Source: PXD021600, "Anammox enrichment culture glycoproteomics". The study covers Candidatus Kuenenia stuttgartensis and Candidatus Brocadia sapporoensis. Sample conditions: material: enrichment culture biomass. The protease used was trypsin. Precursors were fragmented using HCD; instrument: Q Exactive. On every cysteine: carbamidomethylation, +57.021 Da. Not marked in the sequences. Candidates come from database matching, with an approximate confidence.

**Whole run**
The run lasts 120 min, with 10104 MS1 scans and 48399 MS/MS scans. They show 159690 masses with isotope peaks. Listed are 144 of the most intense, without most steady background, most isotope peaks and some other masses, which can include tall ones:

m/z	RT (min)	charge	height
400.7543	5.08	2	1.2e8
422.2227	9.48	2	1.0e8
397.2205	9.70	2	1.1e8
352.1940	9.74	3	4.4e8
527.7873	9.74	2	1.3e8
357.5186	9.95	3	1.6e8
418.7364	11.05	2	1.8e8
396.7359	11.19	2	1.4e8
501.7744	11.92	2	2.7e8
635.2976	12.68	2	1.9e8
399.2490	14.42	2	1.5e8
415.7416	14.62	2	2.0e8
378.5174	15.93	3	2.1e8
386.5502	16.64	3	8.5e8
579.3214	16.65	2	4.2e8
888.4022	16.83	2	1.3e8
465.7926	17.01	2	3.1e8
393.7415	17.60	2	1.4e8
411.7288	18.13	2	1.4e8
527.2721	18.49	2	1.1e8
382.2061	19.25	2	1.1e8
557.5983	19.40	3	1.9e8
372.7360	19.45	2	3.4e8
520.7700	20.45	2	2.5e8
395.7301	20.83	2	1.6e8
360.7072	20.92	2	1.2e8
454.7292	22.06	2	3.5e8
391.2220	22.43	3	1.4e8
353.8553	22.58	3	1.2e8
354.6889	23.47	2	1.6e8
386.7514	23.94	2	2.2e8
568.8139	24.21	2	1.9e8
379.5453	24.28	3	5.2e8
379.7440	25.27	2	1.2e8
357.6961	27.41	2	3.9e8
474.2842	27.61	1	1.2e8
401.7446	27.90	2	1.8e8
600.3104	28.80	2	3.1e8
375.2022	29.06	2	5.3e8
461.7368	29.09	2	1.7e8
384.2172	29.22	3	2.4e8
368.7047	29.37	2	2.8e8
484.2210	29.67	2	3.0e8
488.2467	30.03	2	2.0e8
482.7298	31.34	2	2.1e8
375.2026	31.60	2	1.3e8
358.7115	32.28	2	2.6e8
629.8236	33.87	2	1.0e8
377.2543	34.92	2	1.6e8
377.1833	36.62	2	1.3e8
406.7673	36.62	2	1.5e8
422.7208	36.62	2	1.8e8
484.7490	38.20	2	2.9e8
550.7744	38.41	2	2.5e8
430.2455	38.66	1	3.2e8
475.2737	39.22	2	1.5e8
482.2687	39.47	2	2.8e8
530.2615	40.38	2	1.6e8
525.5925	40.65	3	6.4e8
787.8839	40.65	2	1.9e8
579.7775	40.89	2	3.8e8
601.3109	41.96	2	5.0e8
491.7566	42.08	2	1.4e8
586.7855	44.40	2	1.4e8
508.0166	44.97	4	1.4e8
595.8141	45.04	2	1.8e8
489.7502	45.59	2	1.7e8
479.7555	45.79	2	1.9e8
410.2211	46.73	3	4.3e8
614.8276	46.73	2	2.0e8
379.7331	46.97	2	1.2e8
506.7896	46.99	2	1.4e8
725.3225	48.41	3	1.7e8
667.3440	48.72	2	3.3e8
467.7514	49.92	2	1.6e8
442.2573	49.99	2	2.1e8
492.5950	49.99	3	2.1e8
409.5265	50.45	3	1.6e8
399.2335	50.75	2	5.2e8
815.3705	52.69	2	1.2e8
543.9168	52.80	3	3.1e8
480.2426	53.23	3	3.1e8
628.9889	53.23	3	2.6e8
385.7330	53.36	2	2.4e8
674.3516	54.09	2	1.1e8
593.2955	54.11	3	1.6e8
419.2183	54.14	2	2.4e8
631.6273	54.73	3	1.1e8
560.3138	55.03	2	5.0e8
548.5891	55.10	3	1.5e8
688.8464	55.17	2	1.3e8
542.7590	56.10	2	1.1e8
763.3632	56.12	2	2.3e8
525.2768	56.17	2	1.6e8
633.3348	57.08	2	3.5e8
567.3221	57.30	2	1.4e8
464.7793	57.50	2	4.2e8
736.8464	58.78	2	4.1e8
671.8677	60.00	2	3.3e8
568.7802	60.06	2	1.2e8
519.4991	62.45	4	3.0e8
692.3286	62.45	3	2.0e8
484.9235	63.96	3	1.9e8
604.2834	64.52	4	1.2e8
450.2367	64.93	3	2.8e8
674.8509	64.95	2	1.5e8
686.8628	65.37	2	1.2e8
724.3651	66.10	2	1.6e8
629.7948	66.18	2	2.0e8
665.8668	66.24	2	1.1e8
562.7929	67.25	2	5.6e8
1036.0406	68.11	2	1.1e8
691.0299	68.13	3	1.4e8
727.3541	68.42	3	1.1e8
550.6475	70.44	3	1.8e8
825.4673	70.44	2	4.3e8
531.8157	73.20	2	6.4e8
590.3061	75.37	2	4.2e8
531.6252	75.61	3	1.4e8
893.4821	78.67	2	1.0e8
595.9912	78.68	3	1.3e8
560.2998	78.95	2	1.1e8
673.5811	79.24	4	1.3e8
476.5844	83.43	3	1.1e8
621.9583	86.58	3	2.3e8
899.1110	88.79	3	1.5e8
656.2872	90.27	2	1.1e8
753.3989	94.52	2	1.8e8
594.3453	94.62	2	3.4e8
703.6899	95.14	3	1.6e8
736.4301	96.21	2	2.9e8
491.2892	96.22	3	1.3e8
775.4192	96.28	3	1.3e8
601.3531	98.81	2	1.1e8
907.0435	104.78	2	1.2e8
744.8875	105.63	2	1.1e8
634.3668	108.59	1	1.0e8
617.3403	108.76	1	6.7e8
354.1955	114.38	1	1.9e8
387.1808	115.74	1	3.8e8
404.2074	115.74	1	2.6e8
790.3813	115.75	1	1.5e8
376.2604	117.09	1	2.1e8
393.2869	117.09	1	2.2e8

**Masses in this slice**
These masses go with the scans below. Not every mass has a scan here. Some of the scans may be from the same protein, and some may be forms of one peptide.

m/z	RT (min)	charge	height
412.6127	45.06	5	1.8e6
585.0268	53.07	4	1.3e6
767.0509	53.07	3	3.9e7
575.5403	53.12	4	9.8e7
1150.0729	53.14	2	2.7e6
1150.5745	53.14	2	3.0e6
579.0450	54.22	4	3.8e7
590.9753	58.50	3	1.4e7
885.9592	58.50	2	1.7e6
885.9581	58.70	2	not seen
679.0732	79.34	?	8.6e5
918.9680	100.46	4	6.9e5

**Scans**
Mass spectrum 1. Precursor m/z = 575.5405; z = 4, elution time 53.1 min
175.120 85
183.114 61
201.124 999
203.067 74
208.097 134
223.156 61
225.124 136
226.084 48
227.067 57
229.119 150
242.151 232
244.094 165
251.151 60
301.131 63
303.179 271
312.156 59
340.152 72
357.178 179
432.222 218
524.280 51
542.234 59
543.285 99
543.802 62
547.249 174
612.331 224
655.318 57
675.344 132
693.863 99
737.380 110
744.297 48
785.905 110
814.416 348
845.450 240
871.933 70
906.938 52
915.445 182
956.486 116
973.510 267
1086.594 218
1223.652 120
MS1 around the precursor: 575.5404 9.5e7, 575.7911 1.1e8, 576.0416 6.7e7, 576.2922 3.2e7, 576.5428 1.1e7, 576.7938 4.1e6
Ion assignments: IS internal (201.124), y_14 2+ (814.416), y_2 (303.179), y_8 (973.510), y_7 (845.450), b_2 (242.151), y_10 2+ (612.331), y_3 (432.222), y_9 (1086.594), y_16 2+ (915.445), b_3 (357.178), y_4 (547.249), QD internal (244.094), DI internal (229.119), b_2-NH3 (225.124), y_5 (675.344), y_10 (1223.652), y_8-NH3 (956.486), y_12 2+ (737.380), y_13 2+ (785.905), y_11 2+ (693.863), y_14 3+ (543.285), y_1 (175.120), SD internal (203.067), b_3-NH3 (340.152), y_15 2+ (871.933), YH internal (301.131), y_9 2+ (543.802), HI-CO internal (223.156), IS-H2O internal (183.114), HI internal (251.151), y_16-NH3 2+ (906.938)
Candidate: LQDISDGPSYHIQGLKDEQR (99%)

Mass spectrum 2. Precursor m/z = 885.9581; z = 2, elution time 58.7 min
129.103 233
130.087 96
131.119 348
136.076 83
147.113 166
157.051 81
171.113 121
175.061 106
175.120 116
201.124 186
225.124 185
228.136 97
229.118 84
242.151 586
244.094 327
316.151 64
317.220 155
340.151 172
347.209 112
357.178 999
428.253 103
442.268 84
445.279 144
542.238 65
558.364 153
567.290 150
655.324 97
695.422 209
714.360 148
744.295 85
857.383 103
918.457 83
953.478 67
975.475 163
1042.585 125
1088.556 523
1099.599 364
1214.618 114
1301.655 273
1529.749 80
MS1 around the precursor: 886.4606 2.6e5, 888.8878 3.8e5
Relative to scan 1, the neutral mass is about 528.23 Da lighter. Shared peaks include scan 1's b_2 and b_3. Shifted by that mass: that scan's y_5 to 147.113 (y_1 here), y_7 to 317.220 (y_3 here), y_8 to 445.279 (y_4 here), y_9 to 558.364 (y_5 here), y_10 to 695.422 (y_6 here).
Ion assignments: b_3 (357.178), b_2 (242.151), y_10 (1099.599), QD internal (244.094), y_12 (1301.655), y_1-H2O (129.103), y_6 (695.422), IS internal (201.124), b_2-NH3 (225.124), b_3-NH3 (340.151), y_1 (147.113), y_3 (317.220), y_5 (558.364), y_4 (445.279), GL internal (171.113), y_11 (1214.618), y_4-NH3 (428.253), y_1-NH3 (130.087), DI internal (229.118), Y immonium (136.076), DIS internal (316.151)
Candidate: LQDISDGPSYHIQGLK (99%)

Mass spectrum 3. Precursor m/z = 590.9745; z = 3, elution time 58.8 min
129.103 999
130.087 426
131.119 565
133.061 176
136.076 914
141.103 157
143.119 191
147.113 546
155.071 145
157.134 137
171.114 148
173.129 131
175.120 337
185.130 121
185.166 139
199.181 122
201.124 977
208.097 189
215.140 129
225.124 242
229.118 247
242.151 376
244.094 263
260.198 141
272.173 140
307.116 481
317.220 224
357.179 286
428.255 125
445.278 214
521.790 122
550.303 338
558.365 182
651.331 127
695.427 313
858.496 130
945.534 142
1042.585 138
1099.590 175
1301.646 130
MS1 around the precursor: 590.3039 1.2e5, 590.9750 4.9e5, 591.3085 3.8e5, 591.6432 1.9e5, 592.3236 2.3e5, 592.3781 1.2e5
Same neutral mass as scan 2, at another charge and at about the same time. Shared peaks include scan 2's b_3, y_1, y_3, y_4, y_5, y_6, y_10 and y_12.
Ion assignments: y_1-H2O (129.103), IS internal (201.124), Y immonium (136.076), y_1 (147.113), y_1-NH3 (130.087), b_2 (242.151), y_10 2+ (550.303), y_6 (695.427), b_3 (357.179), QD internal (244.094), DI internal (229.118), b_2-NH3 (225.124), y_3 (317.220), y_4 (445.278), GL-CO internal (143.119), y_5 (558.365), y_10 (1099.590), GL internal (171.114), y_2 (260.198), y_9 (1042.585), IS-CO internal (173.129), y_12 (1301.646), y_7 (858.496), y_12 2+ (651.331), y_4-NH3 (428.255), y_9 2+ (521.790)
Candidate: LQDISDGPSYHIQGLK (99%)

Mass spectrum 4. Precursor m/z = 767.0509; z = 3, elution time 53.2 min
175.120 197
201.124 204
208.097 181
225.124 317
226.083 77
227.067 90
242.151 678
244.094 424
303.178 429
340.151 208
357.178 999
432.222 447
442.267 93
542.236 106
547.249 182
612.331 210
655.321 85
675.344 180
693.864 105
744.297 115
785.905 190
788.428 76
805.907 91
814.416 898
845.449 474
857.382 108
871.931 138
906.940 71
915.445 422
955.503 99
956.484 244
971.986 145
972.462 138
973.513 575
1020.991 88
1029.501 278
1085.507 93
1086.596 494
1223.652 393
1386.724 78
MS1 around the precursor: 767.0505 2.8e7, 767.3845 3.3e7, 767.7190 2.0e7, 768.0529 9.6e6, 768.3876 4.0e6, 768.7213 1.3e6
Same neutral mass as scan 1, at another charge and at about the same time. Shared peaks include scan 1's y_9, y_10, y_10 2+, y_11 2+, y_13 2+, y_14 2+, y_15 2+ and y_16 2+.
Ion assignments: b_3 (357.178), y_14 2+ (814.416), b_2 (242.151), y_8 (973.513), y_9 (1086.596), y_7 (845.449), y_3 (432.222), y_2 (303.178), QD internal (244.094), y_16 2+ (915.445), y_10 (1223.652), b_2-NH3 (225.124), y_18 2+ (1029.501), y_8-NH3 (956.484), y_10 2+ (612.331), b_3-NH3 (340.151), IS internal (201.124), y_1 (175.120), y_13 2+ (785.905), y_4 (547.249), y_5 (675.344), y_17 2+ (971.986), y_15 2+ (871.931), y_11 2+ (693.864), y_8-H2O (955.503), y_14-NH3 2+ (805.907), y_18-NH3 2+ (1020.991), y_11 (1386.724), y_6 (788.428), y_16-NH3 2+ (906.940)
Candidate: LQDISDGPSYHIQGLKDEQR (99%)

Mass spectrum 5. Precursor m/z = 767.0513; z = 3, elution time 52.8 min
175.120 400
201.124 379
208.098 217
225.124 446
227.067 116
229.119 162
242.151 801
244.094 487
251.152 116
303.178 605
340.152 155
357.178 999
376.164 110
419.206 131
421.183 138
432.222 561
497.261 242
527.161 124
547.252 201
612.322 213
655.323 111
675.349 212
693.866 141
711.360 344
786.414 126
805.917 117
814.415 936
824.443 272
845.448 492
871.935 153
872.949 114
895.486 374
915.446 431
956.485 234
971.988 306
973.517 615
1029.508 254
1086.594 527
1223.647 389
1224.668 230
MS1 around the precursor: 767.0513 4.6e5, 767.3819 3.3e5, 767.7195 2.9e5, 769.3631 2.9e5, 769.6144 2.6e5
The same neutral mass as scan 1, at another charge and at about the same time. Recurring here: that scan's y_7, y_8, y_9, y_10, y_11 2+, y_14 2+, y_15 2+ and y_16 2+.
Ion assignments: b_3 (357.178), y_14 2+ (814.415), b_2 (242.151), y_8 (973.517), y_2 (303.178), y_3 (432.222), y_9 (1086.594), y_7 (845.448), QD internal (244.094), b_2-NH3 (225.124), y_16 2+ (915.446), y_1 (175.120), y_10 (1223.647), IS internal (201.124), y_17 2+ (971.988), y_18 2+ (1029.508), y_8-NH3 (956.485), y_3-NH3 2+ (208.098), y_5 (675.349), y_4 (547.252), DI internal (229.119), b_3-NH3 (340.152), y_15 2+ (871.935), y_11 2+ (693.866), HI internal (251.152)
Candidate: LQDISDGPSYHIQGLKDEQR (99%)

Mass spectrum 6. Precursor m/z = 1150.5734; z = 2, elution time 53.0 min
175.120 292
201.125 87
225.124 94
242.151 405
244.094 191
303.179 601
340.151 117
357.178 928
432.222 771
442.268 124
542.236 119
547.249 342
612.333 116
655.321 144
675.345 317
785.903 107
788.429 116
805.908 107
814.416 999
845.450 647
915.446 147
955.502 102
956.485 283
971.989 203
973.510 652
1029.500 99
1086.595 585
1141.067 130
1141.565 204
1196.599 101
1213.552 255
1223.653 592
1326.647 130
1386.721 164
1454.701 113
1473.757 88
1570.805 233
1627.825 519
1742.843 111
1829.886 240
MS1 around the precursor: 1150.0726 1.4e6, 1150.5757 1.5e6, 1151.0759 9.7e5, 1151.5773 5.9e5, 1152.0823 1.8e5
Ion assignments: y_14 2+ (814.416), b_3 (357.178), y_3 (432.222), y_8 (973.510), y_7 (845.450), y_2 (303.179), y_10 (1223.653), y_9 (1086.595), y_14 (1627.825), b_2 (242.151), y_4 (547.249), y_5 (675.345), y_1 (175.120), y_8-NH3 (956.485), b_11 (1213.552), y_16 (1829.886), y_13 (1570.805), precursor-NH3 2+ (1141.565), y_17 2+ (971.989), QD internal (244.094), y_11 (1386.721), y_16 2+ (915.446), b_12 (1326.647), precursor-H2O 2+ (1141.067), b_3-NH3 (340.151), y_10 2+ (612.333), y_6 (788.429), b_13 (1454.701), y_15 (1742.843), y_14-NH3 2+ (805.908), y_13 2+ (785.903), y_8-H2O (955.502), y_18 2+ (1029.500), b_2-NH3 (225.124), y_12 (1473.757), IS internal (201.125)
Candidate: LQDISDGPSYHIQGLKDEQR as its M+1 isotope (99%)

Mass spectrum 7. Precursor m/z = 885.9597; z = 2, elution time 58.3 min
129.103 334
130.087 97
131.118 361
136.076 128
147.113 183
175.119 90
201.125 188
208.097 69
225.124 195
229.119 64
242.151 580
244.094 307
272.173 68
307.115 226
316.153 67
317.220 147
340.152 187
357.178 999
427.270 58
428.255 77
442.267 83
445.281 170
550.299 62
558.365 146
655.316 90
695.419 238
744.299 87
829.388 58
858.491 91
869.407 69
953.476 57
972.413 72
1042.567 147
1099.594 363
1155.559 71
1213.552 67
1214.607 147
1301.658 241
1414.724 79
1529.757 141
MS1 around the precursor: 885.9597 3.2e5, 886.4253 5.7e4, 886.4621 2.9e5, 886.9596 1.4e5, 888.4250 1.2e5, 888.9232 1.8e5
The same neutral mass as scan 3, in a different charge state. Recurring here: scan 3's y_4, y_5, y_6, y_7, y_9, y_10, y_10 2+ and y_12.
Ion assignments: b_3 (357.178), b_2 (242.151), y_10 (1099.594), y_1-H2O (129.103), QD internal (244.094), y_12 (1301.658), y_6 (695.419), b_2-NH3 (225.124), IS internal (201.125), b_3-NH3 (340.152), y_1 (147.113), y_4 (445.281), y_3 (317.220), y_11 (1214.607), y_9 (1042.567), y_5 (558.365), y_14 (1529.757), Y immonium (136.076), y_1-NH3 (130.087), y_7 (858.491), b_12-NH3 2+ (655.316), y_13 (1414.724), y_4-NH3 (428.255), DIS internal (316.153), b_11 (1213.552), DI internal (229.119), y_10 2+ (550.299), y_4-H2O (427.270)
Candidate: LQDISDGPSYHIQGLK (99%)

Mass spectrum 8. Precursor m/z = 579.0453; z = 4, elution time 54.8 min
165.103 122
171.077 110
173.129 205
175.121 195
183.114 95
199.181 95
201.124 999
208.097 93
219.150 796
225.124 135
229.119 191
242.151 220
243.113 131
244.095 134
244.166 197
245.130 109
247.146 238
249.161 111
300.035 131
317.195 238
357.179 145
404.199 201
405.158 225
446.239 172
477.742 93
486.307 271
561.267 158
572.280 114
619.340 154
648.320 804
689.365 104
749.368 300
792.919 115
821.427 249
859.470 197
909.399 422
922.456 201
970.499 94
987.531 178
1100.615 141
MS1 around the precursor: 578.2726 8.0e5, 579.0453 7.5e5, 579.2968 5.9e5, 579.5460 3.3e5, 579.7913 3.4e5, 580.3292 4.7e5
Relative to scan 1, this peptide measures about 14.02 Da heavier. Recurring here: scan 1's b_2, b_3 and y_1. Moved by the same mass: that scan's y_3 to 446.239, y_4 to 561.267, y_5 to 689.365, y_7 to 859.470, y_8 to 987.531.
Ion assignments: y_14 2+ (821.427), b_2 (242.151), y_16 2+ (922.456), y_7 (859.470), y_1 (175.121), y_8 (987.531), y_3 (446.239), y_4 (561.267), y_10 2+ (619.340), b_3 (357.179), y_9 (1100.615), b_2-NH3 (225.124), y_13 2+ (792.919), y_5 (689.365), y_8-NH3 (970.499)
Candidate: LQDISDGPSYHIQGLKDE[Methyl]QR (55%) / LQDISDGPSYHIQGLKDEQR[Methyl] (20%)

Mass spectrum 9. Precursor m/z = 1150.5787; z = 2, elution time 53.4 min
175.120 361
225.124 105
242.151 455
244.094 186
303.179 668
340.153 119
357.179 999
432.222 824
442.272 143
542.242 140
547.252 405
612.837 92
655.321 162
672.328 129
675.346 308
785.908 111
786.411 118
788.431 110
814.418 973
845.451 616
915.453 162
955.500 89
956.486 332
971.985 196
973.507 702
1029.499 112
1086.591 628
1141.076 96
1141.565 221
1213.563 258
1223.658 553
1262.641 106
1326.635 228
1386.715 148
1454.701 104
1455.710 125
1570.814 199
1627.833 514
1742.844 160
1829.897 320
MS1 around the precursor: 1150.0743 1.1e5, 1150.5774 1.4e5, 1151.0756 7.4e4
Ion assignments: b_3 (357.179), y_14 2+ (814.418), y_3 (432.222), y_8 (973.507), y_2 (303.179), y_9 (1086.591), y_7 (845.451), y_10 (1223.658), y_14 (1627.833), b_2 (242.151), y_4 (547.252), y_1 (175.120), y_8-NH3 (956.486), y_16 (1829.897), y_5 (675.346), b_11 (1213.563), b_12 (1326.635), precursor-NH3 2+ (1141.565), y_13 (1570.814), y_17 2+ (971.985), QD internal (244.094), b_12-NH3 2+ (655.321), y_16 2+ (915.453), y_15 (1742.844), y_11 (1386.715), b_6 (672.328), b_13 iso1 (1455.710), b_3-NH3 (340.153), y_13 2+ iso1 (786.411), y_18 2+ (1029.499), y_13 2+ (785.908), y_6 (788.431), b_2-NH3 (225.124), b_13 (1454.701), precursor-H2O 2+ (1141.076), y_8-H2O (955.500)
Candidate: LQDISDGPSYHIQGLKDEQR as its M+1 isotope (99%)

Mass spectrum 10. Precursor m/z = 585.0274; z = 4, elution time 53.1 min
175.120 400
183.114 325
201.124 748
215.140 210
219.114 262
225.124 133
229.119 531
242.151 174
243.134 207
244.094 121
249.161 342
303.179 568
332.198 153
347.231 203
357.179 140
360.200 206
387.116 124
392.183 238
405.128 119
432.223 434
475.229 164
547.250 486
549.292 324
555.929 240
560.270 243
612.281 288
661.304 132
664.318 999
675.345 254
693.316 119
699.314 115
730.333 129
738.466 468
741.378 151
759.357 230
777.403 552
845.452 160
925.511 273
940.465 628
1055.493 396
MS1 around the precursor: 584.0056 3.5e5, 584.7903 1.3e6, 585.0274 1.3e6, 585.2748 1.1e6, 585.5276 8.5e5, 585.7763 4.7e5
Ion assignments: y_2 (303.179), y_4 (547.250), y_3 (432.223), y_1 (175.120), y_5 (675.345), b_2 (242.151), y_7 (845.452), b_3 (357.179), b_2-NH3 (225.124), y_18 3+ (699.314)
Candidate: LQDISDGPSYHIQGLKDEQR with a calcium ion in place of two protons (+37.947 Da); the site is not settled (40%)

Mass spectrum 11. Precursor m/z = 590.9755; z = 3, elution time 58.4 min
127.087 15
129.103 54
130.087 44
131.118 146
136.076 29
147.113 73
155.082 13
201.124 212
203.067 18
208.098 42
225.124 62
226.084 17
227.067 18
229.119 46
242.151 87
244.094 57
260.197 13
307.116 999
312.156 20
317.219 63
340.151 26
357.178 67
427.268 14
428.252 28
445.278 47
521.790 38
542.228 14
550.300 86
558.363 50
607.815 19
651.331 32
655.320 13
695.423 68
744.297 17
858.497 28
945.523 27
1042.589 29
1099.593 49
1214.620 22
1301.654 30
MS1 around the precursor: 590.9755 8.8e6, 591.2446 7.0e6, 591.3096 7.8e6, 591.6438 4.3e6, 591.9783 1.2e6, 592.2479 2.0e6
Same neutral mass as scan 7, in a different charge state and at about the same time. The peaks in common include that scan's y_3, y_4, y_5, y_6, y_10, y_10 2+, y_11 and y_12.
Ion assignments: b_2 (242.151), y_10 2+ (550.300), y_1 (147.113), y_6 (695.423), b_3 (357.178), y_3 (317.219), b_2-NH3 (225.124), y_1-H2O (129.103), y_5 (558.363), y_10 (1099.593), y_4 (445.278), y_1-NH3 (130.087), y_9 2+ (521.790), y_12 2+ (651.331), y_12 (1301.654), Y immonium (136.076), y_4-NH3 (428.252), y_8 (945.523), b_3-NH3 (340.151), y_11 (1214.620), y_11 2+ (607.815), y_4-H2O (427.268), y_2 (260.197)
Candidate: LQDISDGPSYHIQGLK (99%)

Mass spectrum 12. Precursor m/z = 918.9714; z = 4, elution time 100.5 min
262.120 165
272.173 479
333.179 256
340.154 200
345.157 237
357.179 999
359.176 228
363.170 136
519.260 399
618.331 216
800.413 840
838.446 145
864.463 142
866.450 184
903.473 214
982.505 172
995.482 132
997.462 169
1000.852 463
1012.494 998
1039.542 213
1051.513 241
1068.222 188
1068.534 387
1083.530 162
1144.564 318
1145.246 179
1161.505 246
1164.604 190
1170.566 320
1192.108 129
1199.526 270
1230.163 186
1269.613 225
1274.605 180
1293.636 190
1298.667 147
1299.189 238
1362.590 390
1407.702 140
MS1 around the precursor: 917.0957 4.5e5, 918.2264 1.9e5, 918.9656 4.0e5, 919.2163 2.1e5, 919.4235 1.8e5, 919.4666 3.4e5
Ion assignments: b_3 (357.179), y_26 3+ (1000.852), y_4 (519.260), y_3 (333.179), y_5 (618.331), b_3-NH3 (340.154), y_20-H2O 2+ (1164.604), y_28 3+ (1068.222), y_21 2+ (1230.163), y_22 2+ (1298.667), y_14 2+ (838.446), y_7 (864.463)
Candidate: LQDISDGPSYHIQGLKDEQREIIGDFVVWDAK as its M+1 isotope (90%)

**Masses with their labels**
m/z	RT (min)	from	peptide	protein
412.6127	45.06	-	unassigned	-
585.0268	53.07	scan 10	LQDISDGPSYHIQGLKDEQR + a calcium ion in place of two protons (+37.947 Da) (site open) (only a guess)	narG, if the peptide is right
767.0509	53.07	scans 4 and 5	LQDISDGPSYHIQGLKDEQR	narG
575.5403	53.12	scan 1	LQDISDGPSYHIQGLKDEQR	narG
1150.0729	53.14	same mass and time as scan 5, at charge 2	LQDISDGPSYHIQGLKDEQR	narG
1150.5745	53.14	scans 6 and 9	LQDISDGPSYHIQGLKDEQR as its M+1 isotope	narG
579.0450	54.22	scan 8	LQDISDGPSYHIQGLKDE[Methyl]QR (uncertain)	narG, if the peptide is right
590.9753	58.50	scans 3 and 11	LQDISDGPSYHIQGLK	narG
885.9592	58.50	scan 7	LQDISDGPSYHIQGLK	narG
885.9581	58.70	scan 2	LQDISDGPSYHIQGLK	narG
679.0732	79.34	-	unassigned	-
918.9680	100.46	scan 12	LQDISDGPSYHIQGLKDEQREIIGDFVVWDAK as its M+1 isotope	narG

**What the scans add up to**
- Scans 1, 2, 3, 4, 5, 6, 7, 9, 11 and 12: 3 peptides of Nitrite oxidoreductase subunit A (narG, Q1PZD8, Kuenenia stuttgartiensis). These scans cover residues 406-437 of its 1148 residues. Scans 8 and 10 may belong here too.